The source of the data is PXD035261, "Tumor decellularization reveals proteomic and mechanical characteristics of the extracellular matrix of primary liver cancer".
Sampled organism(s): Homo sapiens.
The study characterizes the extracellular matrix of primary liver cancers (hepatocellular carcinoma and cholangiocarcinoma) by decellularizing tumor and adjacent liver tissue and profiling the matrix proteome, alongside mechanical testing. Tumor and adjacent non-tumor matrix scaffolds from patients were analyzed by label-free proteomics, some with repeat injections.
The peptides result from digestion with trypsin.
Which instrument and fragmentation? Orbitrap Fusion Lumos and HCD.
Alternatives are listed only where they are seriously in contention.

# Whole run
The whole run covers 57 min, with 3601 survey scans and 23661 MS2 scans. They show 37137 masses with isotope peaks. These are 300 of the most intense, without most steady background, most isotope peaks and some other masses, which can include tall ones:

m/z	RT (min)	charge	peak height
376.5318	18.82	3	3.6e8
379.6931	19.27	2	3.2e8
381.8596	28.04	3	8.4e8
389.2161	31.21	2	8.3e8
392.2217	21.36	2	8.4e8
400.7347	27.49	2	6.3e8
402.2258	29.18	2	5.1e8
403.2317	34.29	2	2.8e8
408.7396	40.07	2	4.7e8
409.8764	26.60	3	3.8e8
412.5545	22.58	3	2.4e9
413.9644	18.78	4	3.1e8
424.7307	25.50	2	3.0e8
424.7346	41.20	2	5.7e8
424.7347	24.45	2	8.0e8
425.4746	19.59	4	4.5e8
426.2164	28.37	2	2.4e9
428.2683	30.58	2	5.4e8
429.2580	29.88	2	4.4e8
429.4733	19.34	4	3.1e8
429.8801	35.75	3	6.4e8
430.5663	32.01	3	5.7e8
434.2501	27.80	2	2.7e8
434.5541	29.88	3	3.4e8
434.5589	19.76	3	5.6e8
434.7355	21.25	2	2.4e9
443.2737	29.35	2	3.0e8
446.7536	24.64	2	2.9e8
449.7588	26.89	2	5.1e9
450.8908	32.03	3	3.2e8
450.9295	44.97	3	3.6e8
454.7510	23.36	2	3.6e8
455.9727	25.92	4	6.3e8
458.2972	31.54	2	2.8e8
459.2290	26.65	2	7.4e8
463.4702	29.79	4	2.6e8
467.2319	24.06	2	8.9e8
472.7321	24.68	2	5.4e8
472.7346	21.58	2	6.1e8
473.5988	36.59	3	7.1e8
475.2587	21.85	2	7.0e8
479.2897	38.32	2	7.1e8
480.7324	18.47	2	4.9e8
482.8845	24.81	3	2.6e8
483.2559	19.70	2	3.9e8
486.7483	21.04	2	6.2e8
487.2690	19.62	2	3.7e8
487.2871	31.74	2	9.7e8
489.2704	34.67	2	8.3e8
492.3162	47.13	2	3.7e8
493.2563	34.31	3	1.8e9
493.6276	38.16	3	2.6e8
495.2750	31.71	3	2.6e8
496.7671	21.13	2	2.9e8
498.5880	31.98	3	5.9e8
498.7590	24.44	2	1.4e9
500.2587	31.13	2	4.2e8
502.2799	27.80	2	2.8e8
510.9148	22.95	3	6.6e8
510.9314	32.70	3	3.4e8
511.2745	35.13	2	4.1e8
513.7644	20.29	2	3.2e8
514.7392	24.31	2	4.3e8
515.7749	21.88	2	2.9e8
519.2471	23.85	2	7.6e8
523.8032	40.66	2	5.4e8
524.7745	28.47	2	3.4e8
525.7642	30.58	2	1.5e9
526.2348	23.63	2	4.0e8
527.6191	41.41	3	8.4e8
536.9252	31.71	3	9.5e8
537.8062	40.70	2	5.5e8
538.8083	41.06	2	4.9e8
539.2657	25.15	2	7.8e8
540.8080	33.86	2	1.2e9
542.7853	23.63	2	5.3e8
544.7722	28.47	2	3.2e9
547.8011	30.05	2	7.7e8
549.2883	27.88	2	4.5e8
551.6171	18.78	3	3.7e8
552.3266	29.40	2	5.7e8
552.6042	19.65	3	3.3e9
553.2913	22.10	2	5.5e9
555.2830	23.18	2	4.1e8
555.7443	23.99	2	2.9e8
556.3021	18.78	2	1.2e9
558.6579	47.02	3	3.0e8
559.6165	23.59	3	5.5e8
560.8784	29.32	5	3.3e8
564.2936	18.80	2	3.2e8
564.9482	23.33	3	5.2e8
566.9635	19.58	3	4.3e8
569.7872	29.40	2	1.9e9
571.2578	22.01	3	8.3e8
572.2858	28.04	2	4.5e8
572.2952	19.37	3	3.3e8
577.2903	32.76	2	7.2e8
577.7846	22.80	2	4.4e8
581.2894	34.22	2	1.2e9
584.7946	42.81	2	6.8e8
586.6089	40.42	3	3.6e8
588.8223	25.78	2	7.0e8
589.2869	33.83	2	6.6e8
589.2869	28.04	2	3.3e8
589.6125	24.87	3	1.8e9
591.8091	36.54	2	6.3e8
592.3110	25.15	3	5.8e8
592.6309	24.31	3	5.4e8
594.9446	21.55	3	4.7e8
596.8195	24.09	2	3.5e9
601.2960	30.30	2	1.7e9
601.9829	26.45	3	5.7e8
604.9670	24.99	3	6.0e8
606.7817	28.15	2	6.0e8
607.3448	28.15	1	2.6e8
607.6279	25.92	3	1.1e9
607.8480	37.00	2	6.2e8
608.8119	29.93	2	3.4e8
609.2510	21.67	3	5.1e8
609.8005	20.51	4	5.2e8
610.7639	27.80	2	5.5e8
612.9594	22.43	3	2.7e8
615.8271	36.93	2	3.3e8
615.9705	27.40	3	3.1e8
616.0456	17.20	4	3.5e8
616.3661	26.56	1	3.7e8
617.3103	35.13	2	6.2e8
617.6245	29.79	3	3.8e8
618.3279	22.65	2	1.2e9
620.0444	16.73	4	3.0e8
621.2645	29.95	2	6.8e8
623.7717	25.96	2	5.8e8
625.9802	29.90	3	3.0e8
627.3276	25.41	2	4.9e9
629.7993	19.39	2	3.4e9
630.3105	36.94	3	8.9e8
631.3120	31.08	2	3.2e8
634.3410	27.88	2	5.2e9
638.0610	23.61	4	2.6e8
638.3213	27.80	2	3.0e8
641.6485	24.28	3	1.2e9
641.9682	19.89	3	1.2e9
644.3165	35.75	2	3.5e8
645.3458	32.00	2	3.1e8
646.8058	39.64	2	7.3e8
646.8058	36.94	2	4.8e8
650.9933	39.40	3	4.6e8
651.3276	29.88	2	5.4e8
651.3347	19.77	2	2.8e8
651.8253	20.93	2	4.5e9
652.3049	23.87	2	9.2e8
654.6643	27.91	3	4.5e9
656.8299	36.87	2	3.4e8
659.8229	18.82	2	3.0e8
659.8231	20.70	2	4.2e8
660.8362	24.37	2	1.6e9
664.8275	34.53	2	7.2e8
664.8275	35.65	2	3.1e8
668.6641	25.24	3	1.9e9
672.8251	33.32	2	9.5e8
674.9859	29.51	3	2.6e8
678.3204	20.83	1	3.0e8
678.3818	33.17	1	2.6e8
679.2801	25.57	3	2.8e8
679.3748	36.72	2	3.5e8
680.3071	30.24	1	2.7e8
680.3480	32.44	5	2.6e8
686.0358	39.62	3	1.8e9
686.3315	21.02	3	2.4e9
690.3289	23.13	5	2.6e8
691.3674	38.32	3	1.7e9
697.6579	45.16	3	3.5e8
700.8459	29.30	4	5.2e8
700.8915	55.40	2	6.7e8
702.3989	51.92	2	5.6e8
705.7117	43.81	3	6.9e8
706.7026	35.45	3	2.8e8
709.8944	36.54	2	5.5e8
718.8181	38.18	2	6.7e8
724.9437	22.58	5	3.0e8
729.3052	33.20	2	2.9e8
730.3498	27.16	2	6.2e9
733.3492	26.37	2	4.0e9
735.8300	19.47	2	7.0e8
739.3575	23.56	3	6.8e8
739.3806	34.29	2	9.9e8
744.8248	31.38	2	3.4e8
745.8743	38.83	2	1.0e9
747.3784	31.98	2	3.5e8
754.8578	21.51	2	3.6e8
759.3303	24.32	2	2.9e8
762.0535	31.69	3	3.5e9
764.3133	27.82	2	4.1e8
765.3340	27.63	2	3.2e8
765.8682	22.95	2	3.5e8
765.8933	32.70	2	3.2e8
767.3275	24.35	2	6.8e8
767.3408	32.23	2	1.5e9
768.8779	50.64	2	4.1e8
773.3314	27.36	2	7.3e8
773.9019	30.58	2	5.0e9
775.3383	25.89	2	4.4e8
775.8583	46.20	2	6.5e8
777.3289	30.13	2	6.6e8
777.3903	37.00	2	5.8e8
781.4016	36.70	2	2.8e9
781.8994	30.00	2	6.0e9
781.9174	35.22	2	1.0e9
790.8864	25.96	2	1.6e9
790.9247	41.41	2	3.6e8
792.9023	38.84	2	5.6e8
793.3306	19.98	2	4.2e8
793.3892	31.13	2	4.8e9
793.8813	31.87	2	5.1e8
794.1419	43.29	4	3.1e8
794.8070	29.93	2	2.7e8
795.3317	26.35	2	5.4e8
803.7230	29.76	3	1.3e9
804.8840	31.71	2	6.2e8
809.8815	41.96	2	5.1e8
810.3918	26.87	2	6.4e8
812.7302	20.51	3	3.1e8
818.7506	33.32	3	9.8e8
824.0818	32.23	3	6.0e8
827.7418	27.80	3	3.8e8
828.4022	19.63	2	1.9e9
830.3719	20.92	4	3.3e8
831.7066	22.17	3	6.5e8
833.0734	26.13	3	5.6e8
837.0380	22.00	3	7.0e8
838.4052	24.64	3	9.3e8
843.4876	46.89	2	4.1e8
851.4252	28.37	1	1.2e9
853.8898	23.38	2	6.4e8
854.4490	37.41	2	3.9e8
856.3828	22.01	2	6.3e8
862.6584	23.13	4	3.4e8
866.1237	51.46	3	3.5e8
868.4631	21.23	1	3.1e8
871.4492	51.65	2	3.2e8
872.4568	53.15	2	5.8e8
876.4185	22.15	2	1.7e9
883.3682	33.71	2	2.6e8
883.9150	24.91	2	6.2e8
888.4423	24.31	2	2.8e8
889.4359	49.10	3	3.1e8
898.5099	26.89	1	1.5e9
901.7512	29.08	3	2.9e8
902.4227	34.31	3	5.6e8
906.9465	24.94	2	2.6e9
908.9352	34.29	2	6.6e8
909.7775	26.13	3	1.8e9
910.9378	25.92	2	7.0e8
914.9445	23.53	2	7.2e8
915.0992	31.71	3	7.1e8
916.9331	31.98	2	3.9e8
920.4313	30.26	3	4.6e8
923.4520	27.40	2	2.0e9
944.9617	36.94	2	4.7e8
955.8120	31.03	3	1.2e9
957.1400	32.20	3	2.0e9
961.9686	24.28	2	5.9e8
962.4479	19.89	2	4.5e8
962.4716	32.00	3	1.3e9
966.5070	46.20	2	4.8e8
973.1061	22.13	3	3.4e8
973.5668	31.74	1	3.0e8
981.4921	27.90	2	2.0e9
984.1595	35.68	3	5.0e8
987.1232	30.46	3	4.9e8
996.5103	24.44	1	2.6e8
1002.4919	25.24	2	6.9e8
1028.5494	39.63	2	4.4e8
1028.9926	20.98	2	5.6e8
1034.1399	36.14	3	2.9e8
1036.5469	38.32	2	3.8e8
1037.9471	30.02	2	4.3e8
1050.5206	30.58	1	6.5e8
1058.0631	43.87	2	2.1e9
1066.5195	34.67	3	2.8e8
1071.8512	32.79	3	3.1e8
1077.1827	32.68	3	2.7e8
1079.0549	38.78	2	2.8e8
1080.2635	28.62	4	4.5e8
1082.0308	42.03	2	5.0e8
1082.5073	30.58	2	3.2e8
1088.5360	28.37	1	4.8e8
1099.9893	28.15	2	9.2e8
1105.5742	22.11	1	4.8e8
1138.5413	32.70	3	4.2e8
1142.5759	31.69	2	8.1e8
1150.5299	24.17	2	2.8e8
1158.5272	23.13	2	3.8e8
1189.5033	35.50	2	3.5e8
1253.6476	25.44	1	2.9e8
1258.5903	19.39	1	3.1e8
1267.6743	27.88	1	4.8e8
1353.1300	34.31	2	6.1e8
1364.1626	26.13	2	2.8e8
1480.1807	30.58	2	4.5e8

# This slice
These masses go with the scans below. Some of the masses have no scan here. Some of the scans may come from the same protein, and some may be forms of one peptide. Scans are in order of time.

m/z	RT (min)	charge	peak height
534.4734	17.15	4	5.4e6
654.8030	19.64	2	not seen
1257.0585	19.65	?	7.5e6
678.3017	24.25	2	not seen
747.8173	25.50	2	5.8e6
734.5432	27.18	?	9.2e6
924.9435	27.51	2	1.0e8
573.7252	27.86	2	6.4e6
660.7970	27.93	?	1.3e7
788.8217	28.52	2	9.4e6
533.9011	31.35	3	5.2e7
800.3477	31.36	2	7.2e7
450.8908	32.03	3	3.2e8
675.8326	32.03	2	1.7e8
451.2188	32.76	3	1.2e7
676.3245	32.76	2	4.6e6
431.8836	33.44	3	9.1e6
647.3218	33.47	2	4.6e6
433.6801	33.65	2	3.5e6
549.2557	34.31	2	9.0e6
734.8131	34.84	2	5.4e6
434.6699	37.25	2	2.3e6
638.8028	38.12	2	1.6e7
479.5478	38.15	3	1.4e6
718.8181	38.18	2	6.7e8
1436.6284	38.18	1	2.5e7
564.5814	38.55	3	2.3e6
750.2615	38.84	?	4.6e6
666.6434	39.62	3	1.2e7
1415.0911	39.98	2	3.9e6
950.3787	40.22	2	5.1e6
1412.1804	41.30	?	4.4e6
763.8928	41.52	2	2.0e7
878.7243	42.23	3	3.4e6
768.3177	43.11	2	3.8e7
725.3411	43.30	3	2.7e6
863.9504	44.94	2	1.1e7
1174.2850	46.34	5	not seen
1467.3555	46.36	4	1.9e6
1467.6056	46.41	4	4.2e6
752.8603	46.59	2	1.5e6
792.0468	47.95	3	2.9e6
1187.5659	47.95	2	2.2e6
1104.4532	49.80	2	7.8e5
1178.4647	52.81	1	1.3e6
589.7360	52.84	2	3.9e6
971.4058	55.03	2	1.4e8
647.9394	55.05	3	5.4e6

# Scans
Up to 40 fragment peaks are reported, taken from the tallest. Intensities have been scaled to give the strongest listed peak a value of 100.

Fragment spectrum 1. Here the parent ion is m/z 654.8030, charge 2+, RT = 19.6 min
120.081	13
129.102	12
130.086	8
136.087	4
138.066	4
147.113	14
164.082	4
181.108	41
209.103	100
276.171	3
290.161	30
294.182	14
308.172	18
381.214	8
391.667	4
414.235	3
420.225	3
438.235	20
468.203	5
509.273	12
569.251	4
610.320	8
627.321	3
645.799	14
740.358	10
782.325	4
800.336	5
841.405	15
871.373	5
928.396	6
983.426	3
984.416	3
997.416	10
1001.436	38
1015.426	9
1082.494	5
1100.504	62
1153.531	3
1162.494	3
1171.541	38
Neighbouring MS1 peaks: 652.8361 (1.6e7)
Sequence: none found

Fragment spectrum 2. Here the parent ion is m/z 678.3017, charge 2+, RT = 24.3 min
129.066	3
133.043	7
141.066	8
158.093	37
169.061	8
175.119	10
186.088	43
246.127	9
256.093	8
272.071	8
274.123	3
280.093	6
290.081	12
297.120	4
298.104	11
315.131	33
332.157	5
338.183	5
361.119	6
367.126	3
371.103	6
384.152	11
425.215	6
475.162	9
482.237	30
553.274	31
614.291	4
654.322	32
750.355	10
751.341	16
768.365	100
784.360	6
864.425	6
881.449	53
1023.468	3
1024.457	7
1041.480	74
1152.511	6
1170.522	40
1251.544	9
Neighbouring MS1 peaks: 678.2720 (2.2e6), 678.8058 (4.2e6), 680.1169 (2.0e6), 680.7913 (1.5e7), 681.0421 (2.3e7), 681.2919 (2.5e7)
Sequence: NAEC[Carbamidomethyl]INTAGSYR
Confidence: 0.99
Also possible: none in contention
Fragment annotation: y1 175.119, y2 338.183, y3 425.215, y4 482.237, y5 553.274, y6 654.322, y7 768.365, y8 881.449, y9 1041.480, y10 1170.522, b2 186.088, b3 315.131, b4 475.162, y7-H2O 750.355, y7-NH3 751.341, y8-NH3 864.425, y9-H2O 1023.468, y9-NH3 1024.457, y10-H2O 1152.511, b2-NH3 169.061, b3-H2O 297.120, b3-NH3 298.104, a2 158.093, int AG 129.066, int C[Carbamidomethyl]I-CO 246.127, int EC[Carbamidomethyl]-H2O 272.071, int C[Carbamidomethyl]I 274.123, int EC[Carbamidomethyl] 290.081, int AEC[Carbamidomethyl] 361.119, immonium C(cam) 133.043

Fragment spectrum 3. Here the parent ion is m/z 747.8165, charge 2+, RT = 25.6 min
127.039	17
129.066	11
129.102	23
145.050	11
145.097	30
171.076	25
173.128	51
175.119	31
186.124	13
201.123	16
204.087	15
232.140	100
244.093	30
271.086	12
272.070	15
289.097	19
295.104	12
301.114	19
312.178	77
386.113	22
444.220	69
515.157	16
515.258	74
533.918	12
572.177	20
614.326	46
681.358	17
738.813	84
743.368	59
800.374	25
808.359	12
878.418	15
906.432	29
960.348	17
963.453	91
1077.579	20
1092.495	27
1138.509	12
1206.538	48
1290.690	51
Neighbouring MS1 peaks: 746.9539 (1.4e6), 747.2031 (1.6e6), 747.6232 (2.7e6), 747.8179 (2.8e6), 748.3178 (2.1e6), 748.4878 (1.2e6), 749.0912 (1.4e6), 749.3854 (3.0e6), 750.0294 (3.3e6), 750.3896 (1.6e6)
Sequence: QC[Carbamidomethyl]NEGYEVAPDGR
Confidence: 0.99
Also possible: none in contention
Fragment annotation: y1 175.119, y2 232.140, y4 444.220, y5 515.258, y6 614.326, y7 743.368, y8 906.432, y9 963.453, y10 1092.495, y11 1206.538, b2 289.097, b2-H2O 271.086, b2-NH3 272.070, b3-NH3 386.113, b4-NH3 515.157, b5-NH3 572.177, parent-H2O++ 738.813, int NE 244.093, int NEG 301.114

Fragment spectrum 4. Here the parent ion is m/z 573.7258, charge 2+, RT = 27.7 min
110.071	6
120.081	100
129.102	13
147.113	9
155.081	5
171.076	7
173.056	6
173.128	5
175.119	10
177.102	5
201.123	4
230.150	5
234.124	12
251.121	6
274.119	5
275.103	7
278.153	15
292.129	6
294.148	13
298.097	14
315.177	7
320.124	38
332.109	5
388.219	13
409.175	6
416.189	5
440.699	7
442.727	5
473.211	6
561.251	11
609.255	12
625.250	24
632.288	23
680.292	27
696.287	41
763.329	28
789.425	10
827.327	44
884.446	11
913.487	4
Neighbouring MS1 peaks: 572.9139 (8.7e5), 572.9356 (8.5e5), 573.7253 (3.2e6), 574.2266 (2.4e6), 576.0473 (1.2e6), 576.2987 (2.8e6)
Sequence: DGFMASEDM[Oxidation]K
Confidence: 0.98
Also possible: none in contention
Fragment annotation: y1 147.113, y2 294.148, y3 409.175, y5 625.250, y6 696.287, y7 827.327, b2 173.056, b3 320.124, y1-H2O 129.102, y2-CH4SO 230.150, y5-CH4SO 561.251, y6-CH4SO 632.288, y7-CH4SO 763.329, a3 292.129, int SED 332.109, immonium F 120.081

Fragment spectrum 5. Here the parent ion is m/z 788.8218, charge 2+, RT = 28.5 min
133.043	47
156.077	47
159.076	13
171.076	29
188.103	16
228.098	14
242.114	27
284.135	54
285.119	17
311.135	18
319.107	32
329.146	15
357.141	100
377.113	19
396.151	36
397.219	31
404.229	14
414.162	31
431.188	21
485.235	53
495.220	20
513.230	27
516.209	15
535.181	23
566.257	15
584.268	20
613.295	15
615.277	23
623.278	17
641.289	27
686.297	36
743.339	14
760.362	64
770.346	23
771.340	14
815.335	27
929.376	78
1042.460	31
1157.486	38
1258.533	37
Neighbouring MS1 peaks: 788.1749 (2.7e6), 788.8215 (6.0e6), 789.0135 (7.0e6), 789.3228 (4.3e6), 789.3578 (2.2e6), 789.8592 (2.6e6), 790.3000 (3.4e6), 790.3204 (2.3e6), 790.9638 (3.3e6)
Sequence: TGC[Carbamidomethyl]TDINEC[Carbamidomethyl]EIGAH
Confidence: 0.99
Also possible: none in contention
Fragment annotation: y1 156.077, y3 284.135, y4 397.219, y6 686.297, y7 815.335, y8 929.376, y9 1042.460, y10 1157.486, y11 1258.533, b2 159.076, b3 319.107, b5 535.181, int C[Carbamidomethyl]TD 377.113, immonium C(cam) 133.043

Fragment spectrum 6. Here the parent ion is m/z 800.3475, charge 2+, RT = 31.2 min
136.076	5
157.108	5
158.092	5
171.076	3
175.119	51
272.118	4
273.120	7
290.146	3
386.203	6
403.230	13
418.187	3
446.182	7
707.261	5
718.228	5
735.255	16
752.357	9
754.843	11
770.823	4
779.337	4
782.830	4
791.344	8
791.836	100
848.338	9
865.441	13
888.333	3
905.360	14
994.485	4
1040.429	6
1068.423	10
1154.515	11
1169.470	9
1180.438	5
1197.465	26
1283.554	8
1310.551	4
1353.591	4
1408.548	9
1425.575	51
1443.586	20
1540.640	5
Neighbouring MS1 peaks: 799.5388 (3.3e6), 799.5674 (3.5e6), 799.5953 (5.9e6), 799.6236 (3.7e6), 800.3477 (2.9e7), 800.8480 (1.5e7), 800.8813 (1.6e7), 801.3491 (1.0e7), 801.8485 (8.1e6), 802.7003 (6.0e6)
Sequence: RC[Carbamidomethyl]EC[Carbamidomethyl]EIGYELDR
Confidence: 0.99
Also possible: none in contention
Fragment annotation: y1 175.119, y2 290.146, y3 403.230, y6 752.357, y7 865.441, y8 994.485, y9 1154.515, y10 1283.554, y11 1443.586, b3 446.182, b5 735.255, b6 848.338, b7 905.360, b8 1068.423, b9 1197.465, b10 1310.551, b11 1425.575, y1-H2O 157.108, y1-NH3 158.092, y2-NH3 273.120, y3-NH3 386.203, b5-NH3 718.228, b7-NH3 888.333, b9-NH3 1180.438, b11-NH3 1408.548, a3 418.187, a5 707.261, a8 1040.429, a9 1169.470, parent-H2O++ 791.344, parent-NH3++ 791.836, immonium Y 136.076

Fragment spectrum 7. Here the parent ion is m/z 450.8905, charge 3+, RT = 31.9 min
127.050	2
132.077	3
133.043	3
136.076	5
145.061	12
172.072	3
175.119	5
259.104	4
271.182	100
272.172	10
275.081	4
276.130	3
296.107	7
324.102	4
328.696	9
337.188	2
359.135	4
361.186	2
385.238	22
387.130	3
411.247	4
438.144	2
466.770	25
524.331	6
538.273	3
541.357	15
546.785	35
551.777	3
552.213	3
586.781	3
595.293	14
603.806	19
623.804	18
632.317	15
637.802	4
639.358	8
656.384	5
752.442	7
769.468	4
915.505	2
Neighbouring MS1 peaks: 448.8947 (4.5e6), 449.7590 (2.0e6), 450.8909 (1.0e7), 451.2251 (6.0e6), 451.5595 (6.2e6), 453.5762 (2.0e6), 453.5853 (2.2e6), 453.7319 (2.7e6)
Sequence: SGNC[Carbamidomethyl]YLDIRPR
Confidence: 0.99
Also possible: none in contention
Fragment annotation: y1 175.119, y2 272.172, y4 541.357, y4++ 271.182, y5 656.384, y5++ 328.696, y6 769.468, y6++ 385.238, y7++ 466.770, y8++ 546.785, y9++ 603.806, y10++ 632.317, b2 145.061, b3 259.104, y3-NH3 411.247, y4-NH3 524.331, y5-NH3 639.358, y6-NH3 752.442, y7-NH3 915.505, y8-NH3++ 538.273, y9-NH3++ 595.293, y10-NH3++ 623.804, b2-H2O 127.050, int GN 172.072, int NC[Carbamidomethyl] 275.081, int C[Carbamidomethyl]Y-CO 296.107, int C[Carbamidomethyl]Y 324.102, int NC[Carbamidomethyl]Y 438.144, int C[Carbamidomethyl]YLD 552.213, immonium C(cam) 133.043, immonium Y 136.076

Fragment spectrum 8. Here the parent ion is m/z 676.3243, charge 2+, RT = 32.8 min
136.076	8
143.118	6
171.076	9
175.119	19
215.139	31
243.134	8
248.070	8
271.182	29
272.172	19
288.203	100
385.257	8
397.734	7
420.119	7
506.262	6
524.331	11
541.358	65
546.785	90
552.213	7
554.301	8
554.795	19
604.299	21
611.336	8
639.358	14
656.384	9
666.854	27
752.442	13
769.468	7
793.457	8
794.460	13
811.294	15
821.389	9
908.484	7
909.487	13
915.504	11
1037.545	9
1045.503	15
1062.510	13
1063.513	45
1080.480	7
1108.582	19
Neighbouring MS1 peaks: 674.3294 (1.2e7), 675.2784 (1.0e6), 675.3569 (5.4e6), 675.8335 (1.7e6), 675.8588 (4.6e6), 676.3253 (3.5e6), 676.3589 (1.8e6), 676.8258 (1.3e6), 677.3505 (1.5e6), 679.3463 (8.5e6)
Compared with scan 7, this peptide measures about 0.98 Da heavier. The peaks in common include that scan's y1, y2, y4, y5, y6 and y8++. Moved by the same mass, divided by the ion's charge: that scan's y9++ to 604.299.
Sequence: SGN[Deamidated]C[Carbamidomethyl]YLDIRPR
Confidence: 0.99
Also possible: none in contention
Fragment annotation: y1 175.119, y2 272.172, y4 541.358, y5 656.384, y6 769.468, y8++ 546.785, y9++ 604.299, b4 420.119, b7 811.294, b9 1080.480, y4-NH3 524.331, y5-NH3 639.358, y6-NH3 752.442, y7-NH3 915.504, int N[Deamidated]C[Carbamidomethyl]YL 552.213, immonium Y 136.076

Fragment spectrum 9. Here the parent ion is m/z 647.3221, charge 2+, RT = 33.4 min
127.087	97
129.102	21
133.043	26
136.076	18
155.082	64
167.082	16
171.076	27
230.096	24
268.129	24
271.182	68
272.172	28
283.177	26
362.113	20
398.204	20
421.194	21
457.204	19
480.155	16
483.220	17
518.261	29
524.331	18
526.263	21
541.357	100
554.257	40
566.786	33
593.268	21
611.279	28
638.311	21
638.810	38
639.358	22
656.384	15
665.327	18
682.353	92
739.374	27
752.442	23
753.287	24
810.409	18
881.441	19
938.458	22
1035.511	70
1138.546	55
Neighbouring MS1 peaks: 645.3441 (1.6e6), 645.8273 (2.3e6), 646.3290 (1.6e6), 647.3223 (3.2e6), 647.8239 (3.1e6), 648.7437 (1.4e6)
Against scan 7, the neutral mass is about 57.02 Da lighter. The peaks in common include that scan's y2, y4 and y5.
Sequence: SGNCYLDIRPR
Confidence: 0.90
Also possible: none in contention
Fragment annotation: y2 272.172, y4 541.357, y5 656.384, b4 362.113, b7 753.287, y4-NH3 524.331, y5-NH3 639.358, y6-NH3 752.442, y9-NH3++ 566.786, parent-H2O++ 638.311, parent-NH3++ 638.810, immonium Y 136.076

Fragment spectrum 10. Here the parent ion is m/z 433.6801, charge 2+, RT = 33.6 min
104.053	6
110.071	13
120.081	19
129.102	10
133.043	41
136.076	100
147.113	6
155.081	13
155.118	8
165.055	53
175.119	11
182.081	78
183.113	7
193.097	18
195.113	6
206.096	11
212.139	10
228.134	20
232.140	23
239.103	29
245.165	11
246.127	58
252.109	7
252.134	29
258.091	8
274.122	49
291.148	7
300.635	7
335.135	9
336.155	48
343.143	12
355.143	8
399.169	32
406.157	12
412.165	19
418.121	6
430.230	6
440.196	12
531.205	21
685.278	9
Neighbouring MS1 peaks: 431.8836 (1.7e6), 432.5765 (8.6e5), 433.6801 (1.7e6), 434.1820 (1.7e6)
Sequence: C[Carbamidomethyl]IC[Carbamidomethyl]PPGY
Confidence: 0.85
Also possible: none in contention
Fragment annotation: y1 182.081, y2 239.103, y3 336.155, b2 274.122, b4 531.205, b6 685.278, a1 133.043, a2 246.127, a3 406.157, int PG 155.081, int PP 195.113, int PPG 252.134, int C[Carbamidomethyl]P 258.091, int C[Carbamidomethyl]PP 355.143, int C[Carbamidomethyl]PPG 412.165, immonium Y 136.076

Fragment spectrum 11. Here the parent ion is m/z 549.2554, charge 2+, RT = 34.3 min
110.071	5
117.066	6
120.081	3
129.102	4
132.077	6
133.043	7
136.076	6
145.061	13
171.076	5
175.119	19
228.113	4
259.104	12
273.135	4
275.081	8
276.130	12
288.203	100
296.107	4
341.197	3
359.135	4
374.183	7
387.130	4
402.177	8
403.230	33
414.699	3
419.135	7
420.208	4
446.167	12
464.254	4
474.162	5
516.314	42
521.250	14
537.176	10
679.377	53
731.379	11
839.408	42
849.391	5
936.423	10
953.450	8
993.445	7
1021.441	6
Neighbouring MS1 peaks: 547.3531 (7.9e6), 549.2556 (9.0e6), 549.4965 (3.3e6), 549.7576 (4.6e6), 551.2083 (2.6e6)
Compared with scan 7, the neutral mass is about 253.15 Da lighter. Shared peaks include scan 7's b2, b3 and y1. Moved by the same mass, divided by the ion's charge: that scan's y4 to 288.203 (y2 here), y5 to 403.230 (y3 here), y6 to 516.314 (y4 here), y8++ to 420.208 (y6++ here).
Sequence: SGNC[Carbamidomethyl]YLDIR
Confidence: 0.99
Also possible: none in contention
Fragment annotation: y1 175.119, y2 288.203, y3 403.230, y4 516.314, y5 679.377, y6 839.408, y6++ 420.208, y7 953.450, b2 145.061, b3 259.104, b4 419.135, y7-NH3 936.423, y8-NH3 993.445, a2 117.066, int NC[Carbamidomethyl] 275.081, immonium C(cam) 133.043, immonium Y 136.076

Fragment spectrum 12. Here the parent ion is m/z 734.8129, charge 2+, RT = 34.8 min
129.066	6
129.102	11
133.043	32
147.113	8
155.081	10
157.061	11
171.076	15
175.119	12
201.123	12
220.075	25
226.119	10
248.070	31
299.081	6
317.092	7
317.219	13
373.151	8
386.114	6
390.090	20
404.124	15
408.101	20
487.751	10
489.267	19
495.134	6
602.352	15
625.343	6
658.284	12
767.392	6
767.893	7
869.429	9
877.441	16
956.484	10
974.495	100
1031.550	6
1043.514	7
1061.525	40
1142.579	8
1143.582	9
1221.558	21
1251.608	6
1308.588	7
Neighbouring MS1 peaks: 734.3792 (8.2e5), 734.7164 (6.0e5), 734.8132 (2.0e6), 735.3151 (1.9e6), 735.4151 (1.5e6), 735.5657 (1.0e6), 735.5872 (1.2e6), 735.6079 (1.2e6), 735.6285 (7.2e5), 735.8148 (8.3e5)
Sequence: C[Carbamidomethyl]SC[Carbamidomethyl]SPGW[Dioxidation]IGDGIK
Confidence: 0.90
Also possible: none in contention
Fragment annotation: y1 147.113, y3 317.219, y5 489.267, y6 602.352, y8 877.441, y9 974.495, y9++ 487.751, y10 1061.525, y11 1221.558, y12 1308.588, b2 248.070, b3 408.101, b4 495.134, y1-H2O 129.102, y9-H2O 956.484, y10-H2O 1043.514, b3-H2O 390.090, a1 133.043, a2 220.075, int PG 155.081, int PGW[Dioxidation] 373.151, int PGW[Dioxidation]IGD 658.284

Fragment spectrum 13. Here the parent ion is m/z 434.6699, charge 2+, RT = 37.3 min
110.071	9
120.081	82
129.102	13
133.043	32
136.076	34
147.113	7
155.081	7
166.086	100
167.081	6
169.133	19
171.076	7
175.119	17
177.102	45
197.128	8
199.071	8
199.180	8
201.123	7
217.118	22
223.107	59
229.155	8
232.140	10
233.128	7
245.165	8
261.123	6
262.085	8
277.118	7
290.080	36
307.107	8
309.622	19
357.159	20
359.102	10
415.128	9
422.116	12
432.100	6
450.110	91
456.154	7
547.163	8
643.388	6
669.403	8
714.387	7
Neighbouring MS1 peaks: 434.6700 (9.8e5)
Sequence: C[Carbamidomethyl]EC[Carbamidomethyl]PVGF
Confidence: 0.95
Also possible: none in contention
Fragment annotation: y1 166.086, y2 223.107, b2 290.080, b3 450.110, b4 547.163, b3-H2O 432.100, a1 133.043, a2 262.085, a3 422.116, int PV-CO 169.133, int PV 197.128, int C[Carbamidomethyl]PV 357.159, immonium F 120.081

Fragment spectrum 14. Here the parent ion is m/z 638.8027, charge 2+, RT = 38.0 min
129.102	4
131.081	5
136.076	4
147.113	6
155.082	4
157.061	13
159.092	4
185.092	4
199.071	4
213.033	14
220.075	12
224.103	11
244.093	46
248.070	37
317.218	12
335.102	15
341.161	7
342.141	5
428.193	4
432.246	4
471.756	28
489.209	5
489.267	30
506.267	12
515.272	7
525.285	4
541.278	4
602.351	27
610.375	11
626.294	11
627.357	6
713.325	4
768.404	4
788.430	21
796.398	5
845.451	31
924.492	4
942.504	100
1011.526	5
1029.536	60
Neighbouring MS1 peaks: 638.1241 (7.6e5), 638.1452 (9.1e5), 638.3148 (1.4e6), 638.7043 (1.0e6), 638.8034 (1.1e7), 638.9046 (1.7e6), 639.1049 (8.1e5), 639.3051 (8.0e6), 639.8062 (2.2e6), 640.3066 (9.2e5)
Compared with scan 12, the neutral mass is about 192.02 Da lighter. Shared peaks include that scan's y1, y3, y5 and y6. Moved by the same mass: scan 12's y11 to 1029.536 (y10 here).
Sequence: SC[Carbamidomethyl]SPGWIGDGIK
Confidence: 0.99
Also possible: none in contention
Fragment annotation: y1 147.113, y3 317.218, y4 432.246, y5 489.267, y6 602.351, y7 788.430, y8 845.451, y9 942.504, y9++ 471.756, y10 1029.536, y10++ 515.272, b2 248.070, b3 335.102, y1-H2O 129.102, y9-H2O 924.492, y10-H2O 1011.526, y10-H2O++ 506.267, a2 220.075, int PG 155.082, int SP 185.092, int PGW 341.161, int SPGW 428.193, int PGWIGD 626.294, immonium W 159.092

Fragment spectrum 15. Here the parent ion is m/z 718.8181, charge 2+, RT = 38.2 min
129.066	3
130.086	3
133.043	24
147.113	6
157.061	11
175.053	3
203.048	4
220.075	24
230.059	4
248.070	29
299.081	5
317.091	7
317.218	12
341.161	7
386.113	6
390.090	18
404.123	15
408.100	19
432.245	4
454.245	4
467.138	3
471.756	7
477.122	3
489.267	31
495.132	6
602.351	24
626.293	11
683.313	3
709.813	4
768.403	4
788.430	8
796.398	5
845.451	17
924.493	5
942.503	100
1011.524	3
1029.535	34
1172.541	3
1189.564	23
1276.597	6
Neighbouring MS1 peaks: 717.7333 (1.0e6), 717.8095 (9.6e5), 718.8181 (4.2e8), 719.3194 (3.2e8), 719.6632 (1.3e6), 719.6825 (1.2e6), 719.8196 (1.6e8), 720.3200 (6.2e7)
Relative to scan 12, this peptide measures about 31.99 Da lighter. Recurring here: scan 12's b2, b3, b4, y1, y3, y5 and y6. Moved by the same mass, divided by the ion's charge: that scan's y8 to 845.451, y9 to 942.503, y9++ to 471.756, y10 to 1029.535, y11 to 1189.564.
Sequence: C[Carbamidomethyl]SC[Carbamidomethyl]SPGWIGDGIK
Confidence: 0.99
Also possible: none in contention
Fragment annotation: y1 147.113, y3 317.218, y4 432.245, y5 489.267, y6 602.351, y7 788.430, y8 845.451, y9 942.503, y9++ 471.756, y10 1029.535, y11 1189.564, y12 1276.597, b2 248.070, b3 408.100, b4 495.132, y1-NH3 130.086, y9-H2O 924.493, y10-H2O 1011.524, y11-NH3 1172.541, b2-H2O 230.059, b3-H2O 390.090, b4-H2O 477.122, a1 133.043, a2 220.075, a4 467.138, parent-H2O++ 709.813, int PGW 341.161, int PGWI 454.245, int PGWIGD 626.293

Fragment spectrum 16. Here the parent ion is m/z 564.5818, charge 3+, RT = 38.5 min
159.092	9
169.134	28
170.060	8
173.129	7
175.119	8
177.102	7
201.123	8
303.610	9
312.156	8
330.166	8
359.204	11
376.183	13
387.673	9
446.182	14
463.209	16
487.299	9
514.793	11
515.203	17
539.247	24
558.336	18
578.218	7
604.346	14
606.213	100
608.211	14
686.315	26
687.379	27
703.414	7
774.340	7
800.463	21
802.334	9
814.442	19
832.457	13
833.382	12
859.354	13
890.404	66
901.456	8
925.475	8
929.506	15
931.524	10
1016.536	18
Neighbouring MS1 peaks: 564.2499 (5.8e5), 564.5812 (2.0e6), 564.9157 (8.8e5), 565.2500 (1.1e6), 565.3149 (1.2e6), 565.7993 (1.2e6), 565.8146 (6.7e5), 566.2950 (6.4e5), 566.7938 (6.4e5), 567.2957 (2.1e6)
Sequence: RC[Carbamidomethyl]EC[Carbamidomethyl]PVGFFYNDK
Confidence: 0.99
Also possible: none in contention
Fragment annotation: y3 376.183, y4 539.247, y5 686.315, y6 833.382, y7 890.404, b3 446.182, b4 606.213, b4++ 303.610, b6 802.334, b7 859.354, a4 578.218, a6 774.340

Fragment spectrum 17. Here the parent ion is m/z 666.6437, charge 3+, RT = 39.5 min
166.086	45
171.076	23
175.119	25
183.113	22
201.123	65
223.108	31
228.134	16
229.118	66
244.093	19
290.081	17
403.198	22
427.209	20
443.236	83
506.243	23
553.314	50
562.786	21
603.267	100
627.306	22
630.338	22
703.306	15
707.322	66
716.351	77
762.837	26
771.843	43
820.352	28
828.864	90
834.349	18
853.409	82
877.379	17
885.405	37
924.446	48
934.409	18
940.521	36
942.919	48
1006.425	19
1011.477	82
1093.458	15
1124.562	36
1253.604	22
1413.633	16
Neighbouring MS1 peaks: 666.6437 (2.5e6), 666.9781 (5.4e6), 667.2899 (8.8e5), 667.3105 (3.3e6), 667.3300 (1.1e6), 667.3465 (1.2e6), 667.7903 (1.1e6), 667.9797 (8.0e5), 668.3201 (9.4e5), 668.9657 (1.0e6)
Sequence: IDINEC[Carbamidomethyl]ELSAHLC[Carbamidomethyl]PNGR
Confidence: 0.99
Also possible: none in contention
Fragment annotation: y1 175.119, y4 443.236, y5 603.267, y6 716.351, y7 853.409, y7++ 427.209, y8 924.446, y9 1011.477, y9++ 506.243, y10 1124.562, y10++ 562.786, y11 1253.604, y11++ 627.306, y12 1413.633, y12++ 707.322, y13++ 771.843, y14++ 828.864, y15++ 885.405, y16++ 942.919, b2 229.118, y13-H2O++ 762.837, y14-NH3++ 820.352, y16-NH3++ 934.409, a2 201.123, int IN 228.134, int NE 244.093, int EC[Carbamidomethyl] 290.081

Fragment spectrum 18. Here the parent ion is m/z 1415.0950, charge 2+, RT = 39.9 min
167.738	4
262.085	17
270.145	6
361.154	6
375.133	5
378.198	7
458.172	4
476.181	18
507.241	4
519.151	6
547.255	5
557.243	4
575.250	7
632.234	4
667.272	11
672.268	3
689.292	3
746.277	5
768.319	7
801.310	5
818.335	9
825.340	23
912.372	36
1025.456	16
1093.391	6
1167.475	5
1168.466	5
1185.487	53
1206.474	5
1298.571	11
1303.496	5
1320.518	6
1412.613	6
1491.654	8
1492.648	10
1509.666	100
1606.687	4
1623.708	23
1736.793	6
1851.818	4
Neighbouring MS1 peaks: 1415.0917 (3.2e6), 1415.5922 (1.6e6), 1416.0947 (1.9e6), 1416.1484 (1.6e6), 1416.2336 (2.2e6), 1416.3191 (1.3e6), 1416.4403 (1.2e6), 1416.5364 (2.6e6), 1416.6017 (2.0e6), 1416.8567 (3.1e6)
Sequence: unidentified

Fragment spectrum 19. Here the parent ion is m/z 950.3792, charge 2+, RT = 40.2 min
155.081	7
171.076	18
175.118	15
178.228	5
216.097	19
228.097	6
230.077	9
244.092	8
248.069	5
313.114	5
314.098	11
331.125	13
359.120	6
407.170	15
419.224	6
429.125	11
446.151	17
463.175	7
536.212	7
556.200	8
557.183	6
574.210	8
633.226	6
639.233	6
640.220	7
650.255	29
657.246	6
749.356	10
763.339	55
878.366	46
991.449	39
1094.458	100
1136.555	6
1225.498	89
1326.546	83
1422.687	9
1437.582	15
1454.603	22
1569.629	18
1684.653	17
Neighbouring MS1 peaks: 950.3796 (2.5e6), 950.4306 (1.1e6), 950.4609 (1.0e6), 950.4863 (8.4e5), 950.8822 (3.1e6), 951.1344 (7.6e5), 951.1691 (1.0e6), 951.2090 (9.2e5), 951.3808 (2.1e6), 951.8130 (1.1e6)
Sequence: TNDDQTMCLDINECER
Confidence: 0.99
Also possible: none in contention
Fragment annotation: y1 175.118, y3 407.170, y4 536.212, y5 650.255, y6 763.339, y7 878.366, y8 991.449, y9 1094.458, y10 1225.498, y11 1326.546, y12 1454.603, y13 1569.629, y14 1684.653, b2 216.097, b3 331.125, b4 446.151, b5 574.210, y5-NH3 633.226, y12-NH3 1437.582, b3-H2O 313.114, b3-NH3 314.098, b4-NH3 429.125, b5-H2O 556.200, b5-NH3 557.183, b6-H2O 657.246, int ND 230.077, int DQ 244.092, int DDQ 359.120

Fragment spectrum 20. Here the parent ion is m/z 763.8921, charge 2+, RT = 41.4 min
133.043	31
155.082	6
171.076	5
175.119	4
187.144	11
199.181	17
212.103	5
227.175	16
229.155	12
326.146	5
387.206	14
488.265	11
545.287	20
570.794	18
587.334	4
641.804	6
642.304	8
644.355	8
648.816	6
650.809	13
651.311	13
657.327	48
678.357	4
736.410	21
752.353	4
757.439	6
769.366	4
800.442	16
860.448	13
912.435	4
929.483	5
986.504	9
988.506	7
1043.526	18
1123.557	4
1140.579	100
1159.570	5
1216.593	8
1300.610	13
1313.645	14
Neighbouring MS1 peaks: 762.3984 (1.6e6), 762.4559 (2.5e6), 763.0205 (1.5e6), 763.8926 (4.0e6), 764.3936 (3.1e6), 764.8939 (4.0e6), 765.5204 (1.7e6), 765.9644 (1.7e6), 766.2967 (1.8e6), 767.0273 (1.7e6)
Sequence: ILC[Carbamidomethyl]PGGEGFRPNPI
Confidence: 0.99
Also possible: none in contention
Fragment annotation: y2 229.155, y7 800.442, y8 929.483, y9 986.504, y10 1043.526, y11 1140.579, y11++ 570.794, y12 1300.610, y12++ 650.809, b2 227.175, b3 387.206, y11-NH3 1123.557, y12-H2O++ 641.804, a2 199.181, int PG 155.082, int PN 212.103, immonium C(cam) 133.043, y12-H2O++ isotope 642.304, y12++ isotope 651.311

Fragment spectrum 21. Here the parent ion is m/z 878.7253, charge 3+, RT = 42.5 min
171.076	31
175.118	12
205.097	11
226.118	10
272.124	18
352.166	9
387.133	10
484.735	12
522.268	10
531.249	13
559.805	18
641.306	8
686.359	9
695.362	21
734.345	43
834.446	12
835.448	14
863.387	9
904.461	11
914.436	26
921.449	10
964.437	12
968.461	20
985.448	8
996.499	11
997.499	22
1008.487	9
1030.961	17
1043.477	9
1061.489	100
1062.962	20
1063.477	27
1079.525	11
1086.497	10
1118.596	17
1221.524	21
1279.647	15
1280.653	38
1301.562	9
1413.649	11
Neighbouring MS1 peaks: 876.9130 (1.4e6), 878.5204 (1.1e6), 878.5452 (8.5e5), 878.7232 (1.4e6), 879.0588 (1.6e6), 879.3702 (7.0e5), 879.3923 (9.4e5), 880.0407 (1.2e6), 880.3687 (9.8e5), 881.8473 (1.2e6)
Sequence: ALKGEGWGDPC[Carbamidomethyl]ELC[Carbamidomethyl]PTEPDEAFR
Confidence: 0.90
Also possible: none in contention
Fragment annotation: y1 175.118, y4 522.268, y6 734.345, y7 863.387, y8 964.437, y9 1061.489, y9++ 531.249, y10 1221.524, b9 914.436, b13 1413.649, y9-H2O 1043.477, int PC[Carbamidomethyl]E 387.133

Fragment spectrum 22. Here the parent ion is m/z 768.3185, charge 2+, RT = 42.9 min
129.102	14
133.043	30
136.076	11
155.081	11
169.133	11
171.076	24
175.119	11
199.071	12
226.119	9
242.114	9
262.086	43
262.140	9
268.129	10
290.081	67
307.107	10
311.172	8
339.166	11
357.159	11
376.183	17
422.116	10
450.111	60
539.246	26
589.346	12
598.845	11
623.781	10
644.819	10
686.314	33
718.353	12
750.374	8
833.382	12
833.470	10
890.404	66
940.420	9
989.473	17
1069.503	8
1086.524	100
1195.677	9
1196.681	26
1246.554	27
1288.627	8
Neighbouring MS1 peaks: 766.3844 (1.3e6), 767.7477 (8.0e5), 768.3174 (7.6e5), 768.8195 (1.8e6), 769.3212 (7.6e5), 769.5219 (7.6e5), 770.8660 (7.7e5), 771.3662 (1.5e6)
Relative to scan 16, this peptide measures about 156.10 Da lighter. Shared peaks include that scan's y3, y4, y5, y6 and y7. Shifted by that mass: that scan's b3 to 290.081 (b2 here), b4 to 450.111 (b3 here).
Sequence: C[Carbamidomethyl]EC[Carbamidomethyl]PVGFFYNDK
Confidence: 0.99
Also possible: none in contention
Fragment annotation: y2 262.140, y3 376.183, y4 539.246, y5 686.314, y6 833.382, y7 890.404, y8 989.473, y9 1086.524, y10 1246.554, y10++ 623.781, b2 290.081, b3 450.111, y1-H2O 129.102, y9-NH3 1069.503, a1 133.043, a2 262.086, a3 422.116, int C[Carbamidomethyl]PV 357.159, immonium Y 136.076

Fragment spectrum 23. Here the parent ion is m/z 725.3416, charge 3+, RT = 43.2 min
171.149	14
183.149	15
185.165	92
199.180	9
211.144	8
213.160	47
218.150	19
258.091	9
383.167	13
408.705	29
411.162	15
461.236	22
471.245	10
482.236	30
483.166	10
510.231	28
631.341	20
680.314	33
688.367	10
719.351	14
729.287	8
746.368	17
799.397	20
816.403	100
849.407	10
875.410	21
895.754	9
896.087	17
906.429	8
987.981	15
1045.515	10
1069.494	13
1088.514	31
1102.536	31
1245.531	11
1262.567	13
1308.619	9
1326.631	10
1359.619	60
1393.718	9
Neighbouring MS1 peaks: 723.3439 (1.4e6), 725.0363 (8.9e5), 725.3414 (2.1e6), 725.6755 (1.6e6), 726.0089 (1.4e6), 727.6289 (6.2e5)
Sequence: ILEDIDEC[Carbamidomethyl]QELPGLC[Carbamidomethyl]QGGK
Confidence: 0.60
Also possible: none in contention
Fragment annotation: y7 719.351, y8 816.403, y8++ 408.705, b4 471.245, b10 1245.531, a2 199.180

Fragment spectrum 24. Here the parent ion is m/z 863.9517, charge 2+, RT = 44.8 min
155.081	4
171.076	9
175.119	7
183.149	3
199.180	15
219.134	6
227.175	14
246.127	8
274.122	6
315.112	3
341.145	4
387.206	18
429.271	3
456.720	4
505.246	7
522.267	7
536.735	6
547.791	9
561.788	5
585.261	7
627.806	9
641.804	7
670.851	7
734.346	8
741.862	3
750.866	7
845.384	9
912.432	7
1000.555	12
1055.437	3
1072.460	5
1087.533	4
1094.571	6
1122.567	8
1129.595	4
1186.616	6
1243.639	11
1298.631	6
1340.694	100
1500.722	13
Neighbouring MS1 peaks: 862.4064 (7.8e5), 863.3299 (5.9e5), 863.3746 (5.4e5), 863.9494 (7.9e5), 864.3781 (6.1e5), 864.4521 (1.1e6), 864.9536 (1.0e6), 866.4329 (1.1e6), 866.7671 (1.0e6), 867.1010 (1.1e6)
Against scan 20, this peptide measures about 200.12 Da heavier. Recurring here: scan 20's b2 and b3. Shifted by that mass: scan 20's y2 to 429.271 (y4 here), y7 to 1000.555 (y9 here), y8 to 1129.595 (y10 here), y9 to 1186.616 (y11 here), y10 to 1243.639 (y12 here).
Sequence: ILC[Carbamidomethyl]PGGEGFRPNPITV
Confidence: 0.99
Also possible: none in contention
Fragment annotation: y2 219.134, y4 429.271, y9 1000.555, y10 1129.595, y11 1186.616, y12 1243.639, y13 1340.694, y13++ 670.851, y14 1500.722, y14++ 750.866, b2 227.175, b3 387.206, b10 1087.533, b12 1298.631, y14-H2O++ 741.862, a2 199.180, int PG 155.081, int LC[Carbamidomethyl]-CO 246.127, int LC[Carbamidomethyl] 274.122, int C[Carbamidomethyl]PG 315.112, int PGGE 341.145

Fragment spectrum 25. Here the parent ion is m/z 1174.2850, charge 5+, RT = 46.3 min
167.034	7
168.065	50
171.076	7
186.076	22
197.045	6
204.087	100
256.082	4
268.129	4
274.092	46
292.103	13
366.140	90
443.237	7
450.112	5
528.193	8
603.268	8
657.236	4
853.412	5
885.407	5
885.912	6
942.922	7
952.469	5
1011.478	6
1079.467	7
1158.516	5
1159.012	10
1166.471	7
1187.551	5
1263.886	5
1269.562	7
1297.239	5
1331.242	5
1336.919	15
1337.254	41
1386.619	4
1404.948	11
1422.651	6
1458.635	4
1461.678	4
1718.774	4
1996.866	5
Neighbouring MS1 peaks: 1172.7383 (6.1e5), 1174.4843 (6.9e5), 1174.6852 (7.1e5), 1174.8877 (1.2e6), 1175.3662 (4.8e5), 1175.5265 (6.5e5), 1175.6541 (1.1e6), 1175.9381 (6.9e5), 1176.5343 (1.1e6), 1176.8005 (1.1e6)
Sequence: C[Carbamidomethyl]EC[Carbamidomethyl]PPGHQLSPNISAC[Carbamidomethyl]IDINEC[Carbamidomethyl]ELSAHLC[Carbamidomethyl]PNGR plus an N-glycan near 2061 Da; its composition is open, taking the precursor as the M+1 isotope peak
Confidence: 0.90
Also possible: none in contention
Fragment annotation: y4 443.237, y5 603.268, y7 853.412, y9 1011.478, y15++ 885.407, y16++ 942.922, y20++ 1158.516, b3 450.112, b10 1166.471, oxonium HexNAc-2H2O 168.065, oxonium HexNAc-H2O 186.076, oxonium HexNAc 204.087, oxonium HexHexNAc 366.140, oxonium Hex2HexNAc 528.193, Y1+++ 1336.919, Y3+++ 1458.635, y15++ isotope 885.912, y20++ isotope 1159.012, Y1+++ isotope 1337.254

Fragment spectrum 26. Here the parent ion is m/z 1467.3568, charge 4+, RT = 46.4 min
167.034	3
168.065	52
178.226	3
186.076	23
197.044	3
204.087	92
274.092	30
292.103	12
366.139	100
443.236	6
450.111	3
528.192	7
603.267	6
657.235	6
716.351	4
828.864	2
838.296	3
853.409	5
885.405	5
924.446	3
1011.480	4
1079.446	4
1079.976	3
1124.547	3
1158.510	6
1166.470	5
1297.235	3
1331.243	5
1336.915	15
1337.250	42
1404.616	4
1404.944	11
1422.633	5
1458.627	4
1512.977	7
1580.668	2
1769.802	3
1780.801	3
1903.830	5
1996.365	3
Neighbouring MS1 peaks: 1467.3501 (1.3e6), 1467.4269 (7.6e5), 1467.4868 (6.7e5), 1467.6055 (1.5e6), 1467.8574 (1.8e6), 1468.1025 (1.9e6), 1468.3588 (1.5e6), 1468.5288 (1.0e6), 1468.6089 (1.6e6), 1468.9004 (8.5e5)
Sequence: no confident match

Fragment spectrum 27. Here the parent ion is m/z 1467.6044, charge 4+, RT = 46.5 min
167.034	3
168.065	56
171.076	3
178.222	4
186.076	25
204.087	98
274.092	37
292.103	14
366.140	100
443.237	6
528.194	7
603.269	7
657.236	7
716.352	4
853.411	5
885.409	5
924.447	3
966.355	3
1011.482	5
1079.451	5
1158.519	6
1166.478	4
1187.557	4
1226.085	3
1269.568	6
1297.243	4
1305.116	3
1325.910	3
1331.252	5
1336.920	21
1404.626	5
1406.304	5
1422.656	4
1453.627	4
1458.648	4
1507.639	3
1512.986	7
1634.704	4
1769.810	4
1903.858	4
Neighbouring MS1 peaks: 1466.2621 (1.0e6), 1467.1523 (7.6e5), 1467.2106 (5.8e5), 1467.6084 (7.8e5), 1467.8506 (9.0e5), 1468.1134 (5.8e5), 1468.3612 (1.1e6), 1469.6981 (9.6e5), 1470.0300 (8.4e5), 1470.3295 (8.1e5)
Sequence: none found

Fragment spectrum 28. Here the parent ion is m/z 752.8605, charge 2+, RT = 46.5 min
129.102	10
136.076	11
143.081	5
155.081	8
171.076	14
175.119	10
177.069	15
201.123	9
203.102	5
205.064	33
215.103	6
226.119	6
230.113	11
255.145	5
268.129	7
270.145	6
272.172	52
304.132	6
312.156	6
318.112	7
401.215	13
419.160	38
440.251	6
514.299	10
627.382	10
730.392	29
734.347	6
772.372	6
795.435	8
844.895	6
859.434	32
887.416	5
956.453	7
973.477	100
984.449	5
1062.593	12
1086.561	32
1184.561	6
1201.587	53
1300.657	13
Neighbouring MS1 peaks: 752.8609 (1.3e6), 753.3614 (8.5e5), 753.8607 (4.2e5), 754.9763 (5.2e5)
Sequence: TCVDINECLLEPR
Confidence: 0.99
Also possible: none in contention
Fragment annotation: y1 175.119, y2 272.172, y3 401.215, y4 514.299, y5 627.382, y6 730.392, y7 859.434, y8 973.477, y9 1086.561, y10 1201.587, y11 1300.657, b2 205.064, b3 304.132, b4 419.160, y2-NH3 255.145, y8-NH3 956.453, y10-NH3 1184.561, a2 177.069, int VD 215.103, int CVD 318.112

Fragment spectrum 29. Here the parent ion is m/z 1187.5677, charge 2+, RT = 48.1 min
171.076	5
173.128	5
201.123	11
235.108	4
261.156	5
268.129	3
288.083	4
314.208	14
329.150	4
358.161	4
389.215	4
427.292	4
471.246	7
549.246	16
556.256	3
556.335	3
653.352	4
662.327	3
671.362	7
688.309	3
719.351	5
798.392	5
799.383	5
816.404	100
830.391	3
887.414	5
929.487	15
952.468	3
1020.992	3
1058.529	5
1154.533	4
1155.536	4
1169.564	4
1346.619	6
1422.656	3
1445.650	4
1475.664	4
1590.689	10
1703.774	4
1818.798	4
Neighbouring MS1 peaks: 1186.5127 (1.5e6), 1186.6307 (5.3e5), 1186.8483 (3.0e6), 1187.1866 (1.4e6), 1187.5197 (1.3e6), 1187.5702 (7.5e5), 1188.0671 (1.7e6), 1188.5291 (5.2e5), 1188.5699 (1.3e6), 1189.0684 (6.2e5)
Sequence: TVILEDIDEC[Carbamidomethyl]QELPGLC[Carbamidomethyl]QGGK
Confidence: 0.99
Also possible: none in contention
Fragment annotation: y3 261.156, y4 389.215, y5 549.246, y6 662.327, y7 719.351, y8 816.404, y9 929.487, y10 1058.529, y12 1346.619, y13 1475.664, y14 1590.689, y15 1703.774, y16 1818.798, b2 201.123, b3 314.208, b4 427.292, b5 556.335, b6 671.362, b12 1445.650, y8-NH3 799.383, y11-NH3 1169.564, b6-H2O 653.352, a2 173.128, int LED 358.161, int ILED 471.246, int PGLC[Carbamidomethyl]Q 556.256

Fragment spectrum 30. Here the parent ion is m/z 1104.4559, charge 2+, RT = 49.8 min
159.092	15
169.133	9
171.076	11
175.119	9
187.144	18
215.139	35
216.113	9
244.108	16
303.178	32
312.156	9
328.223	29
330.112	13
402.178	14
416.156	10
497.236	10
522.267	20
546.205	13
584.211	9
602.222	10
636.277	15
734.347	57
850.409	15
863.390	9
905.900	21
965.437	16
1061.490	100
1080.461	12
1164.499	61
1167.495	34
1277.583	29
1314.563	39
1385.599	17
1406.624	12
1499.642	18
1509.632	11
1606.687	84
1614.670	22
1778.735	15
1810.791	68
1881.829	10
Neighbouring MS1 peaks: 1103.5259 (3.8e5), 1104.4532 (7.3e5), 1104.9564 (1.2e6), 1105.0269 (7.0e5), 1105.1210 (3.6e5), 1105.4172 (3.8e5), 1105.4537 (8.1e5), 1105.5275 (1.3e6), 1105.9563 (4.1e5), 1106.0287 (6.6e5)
Compared with scan 21, the neutral mass is about 426.26 Da lighter. The peaks in common include scan 21's y1, y4, y6, y7 and y9.
Sequence: GEGWGDPCELCPTEPDEAFR
Confidence: 0.99
Also possible: none in contention
Fragment annotation: y1 175.119, y4 522.267, y6 734.347, y7 863.390, y9 1061.490, y10 1164.499, y11 1277.583, y12 1406.624, y13 1509.632, y14 1606.687, y16 1778.735, b6 602.222, b6-H2O 584.211, int GW-CO 216.113, int GW 244.108, int PCE 330.112, int GWGD 416.156, int PCELC 546.205, immonium W 159.092

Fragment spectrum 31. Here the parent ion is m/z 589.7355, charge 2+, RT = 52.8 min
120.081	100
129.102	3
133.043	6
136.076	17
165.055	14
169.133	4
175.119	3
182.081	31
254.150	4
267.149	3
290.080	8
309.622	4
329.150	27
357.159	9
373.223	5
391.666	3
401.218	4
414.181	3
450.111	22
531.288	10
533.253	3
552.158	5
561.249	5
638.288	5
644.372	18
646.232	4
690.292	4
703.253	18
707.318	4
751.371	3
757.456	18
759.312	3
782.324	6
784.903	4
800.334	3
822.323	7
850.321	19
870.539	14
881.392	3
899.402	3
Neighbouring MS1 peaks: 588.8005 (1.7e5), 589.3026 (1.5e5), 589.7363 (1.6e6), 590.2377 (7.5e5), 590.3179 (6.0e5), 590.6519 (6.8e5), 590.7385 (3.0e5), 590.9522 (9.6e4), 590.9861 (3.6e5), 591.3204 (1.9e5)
Against scan 22, this peptide measures about 357.17 Da lighter. Recurring here: that scan's b2 and b3. Moved by the same mass: that scan's y4 to 182.081 (y1 here), y5 to 329.150 (y2 here).
Sequence: C[Carbamidomethyl]EC[Carbamidomethyl]PVGFFY
Confidence: 0.99
Also possible: none in contention
Fragment annotation: y1 182.081, y2 329.150, b2 290.080, b3 450.111, b5 646.232, b6 703.253, b7 850.321, a1 133.043, a7 822.323, int PVG 254.150, int C[Carbamidomethyl]PV 357.159, int PVGF 401.218, int C[Carbamidomethyl]PVG 414.181, immonium F 120.081, immonium Y 136.076

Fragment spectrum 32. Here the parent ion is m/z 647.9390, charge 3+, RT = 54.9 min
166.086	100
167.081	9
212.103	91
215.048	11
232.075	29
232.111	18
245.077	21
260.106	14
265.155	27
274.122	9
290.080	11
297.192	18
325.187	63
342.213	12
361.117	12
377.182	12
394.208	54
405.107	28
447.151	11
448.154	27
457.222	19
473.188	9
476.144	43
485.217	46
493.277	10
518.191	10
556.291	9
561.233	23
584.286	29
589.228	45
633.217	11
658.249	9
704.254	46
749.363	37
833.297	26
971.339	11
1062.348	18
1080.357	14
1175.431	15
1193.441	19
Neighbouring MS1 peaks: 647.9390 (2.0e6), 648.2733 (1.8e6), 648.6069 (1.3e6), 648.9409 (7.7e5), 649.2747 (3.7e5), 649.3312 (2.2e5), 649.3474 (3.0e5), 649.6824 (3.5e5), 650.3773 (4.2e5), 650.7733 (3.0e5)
Sequence: AC[Carbamidomethyl]EDIDEC[Carbamidomethyl]SLPNIC[Carbamidomethyl]VF
Confidence: 0.99
Also possible: none in contention
Fragment annotation: y1 166.086, y2 265.155, y6 749.363, b2 232.075, b3 361.117, b4 476.144, b5 589.228, b6 704.254, b7 833.297, b9 1080.357, b10 1193.441, b9-H2O 1062.348, b10-H2O 1175.431, a5 561.233, int PN 212.103, int C[Carbamidomethyl]V-CO 232.111, int ED 245.077, int C[Carbamidomethyl]V 260.106, int IC[Carbamidomethyl] 274.122, int C[Carbamidomethyl]E 290.080, int LPN 325.187, int C[Carbamidomethyl]ED 405.107, int EDID 473.188, int PNIC[Carbamidomethyl] 485.217, int C[Carbamidomethyl]EDI 518.191, int PNIC[Carbamidomethyl]V 584.286

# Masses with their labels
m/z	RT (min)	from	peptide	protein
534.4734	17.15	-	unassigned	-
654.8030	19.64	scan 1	unassigned	-
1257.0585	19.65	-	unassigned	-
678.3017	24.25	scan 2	NAEC[Carbamidomethyl]INTAGSYR	FBN1
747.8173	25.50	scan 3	QC[Carbamidomethyl]NEGYEVAPDGR	FBN1
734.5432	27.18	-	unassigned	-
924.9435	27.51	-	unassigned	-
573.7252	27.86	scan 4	DGFMASEDM[Oxidation]K	FBN1
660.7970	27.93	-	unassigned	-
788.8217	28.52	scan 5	TGC[Carbamidomethyl]TDINEC[Carbamidomethyl]EIGAH	FBN1
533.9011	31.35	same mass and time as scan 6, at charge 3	RC[Carbamidomethyl]EC[Carbamidomethyl]EIGYELDR	FBN1
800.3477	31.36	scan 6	RC[Carbamidomethyl]EC[Carbamidomethyl]EIGYELDR	FBN1
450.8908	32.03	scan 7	SGNC[Carbamidomethyl]YLDIRPR	FBN1
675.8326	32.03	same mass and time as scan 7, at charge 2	SGNC[Carbamidomethyl]YLDIRPR	FBN1
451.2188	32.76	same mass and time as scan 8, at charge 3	SGN[Deamidated]C[Carbamidomethyl]YLDIRPR	FBN1
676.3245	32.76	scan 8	SGN[Deamidated]C[Carbamidomethyl]YLDIRPR	FBN1
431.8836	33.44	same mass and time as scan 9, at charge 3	SGNCYLDIRPR	FBN1
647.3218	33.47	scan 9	SGNCYLDIRPR	FBN1
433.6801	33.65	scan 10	C[Carbamidomethyl]IC[Carbamidomethyl]PPGY	FBN1 (or a close relative)
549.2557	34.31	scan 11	SGNC[Carbamidomethyl]YLDIR	FBN1
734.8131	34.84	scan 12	C[Carbamidomethyl]SC[Carbamidomethyl]SPGW[Dioxidation]IGDGIK	FBN1
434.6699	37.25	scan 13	C[Carbamidomethyl]EC[Carbamidomethyl]PVGF	FBN1
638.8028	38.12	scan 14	SC[Carbamidomethyl]SPGWIGDGIK	FBN1
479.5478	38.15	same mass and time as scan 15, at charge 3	C[Carbamidomethyl]SC[Carbamidomethyl]SPGWIGDGIK	FBN1
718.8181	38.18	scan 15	C[Carbamidomethyl]SC[Carbamidomethyl]SPGWIGDGIK	FBN1
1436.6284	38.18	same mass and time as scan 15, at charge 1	C[Carbamidomethyl]SC[Carbamidomethyl]SPGWIGDGIK	FBN1
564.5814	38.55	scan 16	RC[Carbamidomethyl]EC[Carbamidomethyl]PVGFFYNDK	FBN1
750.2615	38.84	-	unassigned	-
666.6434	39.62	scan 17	IDINEC[Carbamidomethyl]ELSAHLC[Carbamidomethyl]PNGR	FBN1
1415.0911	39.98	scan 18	unassigned	-
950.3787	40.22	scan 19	TNDDQTMCLDINECER	FBN1
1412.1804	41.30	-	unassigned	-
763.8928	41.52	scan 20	ILC[Carbamidomethyl]PGGEGFRPNPI	FBN1
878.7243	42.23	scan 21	ALKGEGWGDPC[Carbamidomethyl]ELC[Carbamidomethyl]PTEPDEAFR	FBN1
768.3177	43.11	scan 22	C[Carbamidomethyl]EC[Carbamidomethyl]PVGFFYNDK	FBN1
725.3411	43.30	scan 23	ILEDIDEC[Carbamidomethyl]QELPGLC[Carbamidomethyl]QGGK (uncertain)	FBN1, if the peptide is right
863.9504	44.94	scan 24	ILC[Carbamidomethyl]PGGEGFRPNPITV	FBN1
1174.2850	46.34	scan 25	C[Carbamidomethyl]EC[Carbamidomethyl]PPGHQLSPNISAC[Carbamidomethyl]IDINEC[Carbamidomethyl]ELSAHLC[Carbamidomethyl]PNGR plus an N-glycan near 2061 Da; its composition is open, taking the precursor as the M+1 isotope peak	FBN1
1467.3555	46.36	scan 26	unassigned	-
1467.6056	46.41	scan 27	unassigned	-
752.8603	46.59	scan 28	TCVDINECLLEPR	FBN1
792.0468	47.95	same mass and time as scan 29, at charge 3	TVILEDIDEC[Carbamidomethyl]QELPGLC[Carbamidomethyl]QGGK	FBN1
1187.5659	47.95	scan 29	TVILEDIDEC[Carbamidomethyl]QELPGLC[Carbamidomethyl]QGGK	FBN1
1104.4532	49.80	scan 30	GEGWGDPCELCPTEPDEAFR	FBN1
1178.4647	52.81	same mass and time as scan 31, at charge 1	C[Carbamidomethyl]EC[Carbamidomethyl]PVGFFY	FBN1
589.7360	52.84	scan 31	C[Carbamidomethyl]EC[Carbamidomethyl]PVGFFY	FBN1
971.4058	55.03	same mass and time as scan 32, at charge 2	AC[Carbamidomethyl]EDIDEC[Carbamidomethyl]SLPNIC[Carbamidomethyl]VF	FBN1
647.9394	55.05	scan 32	AC[Carbamidomethyl]EDIDEC[Carbamidomethyl]SLPNIC[Carbamidomethyl]VF	FBN1

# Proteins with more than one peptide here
- Scans 2, 3, 4, 5, 6, 7, 8, 9, 10, 11, 12, 13, 14, 15, 16, 17, 19, 20, 21, 22, 24, 25, 28, 29, 30, 31 and 32: 24 peptides of Fibrillin-1 (FBN1, P35555). These scans cover residues 1138-1170, 1267-1276, 1318-1331, 1348-1360, 1443-1458, 1469-1480, 1531-1541, 1587-1621, 1790-1802, 1821-1832, 1882-1897, 1957-1982, 1998-2004 and 2086-2108 of its 2871 residues. 1 of the peptides could also come from a close relative. Scan 23 may belong here too.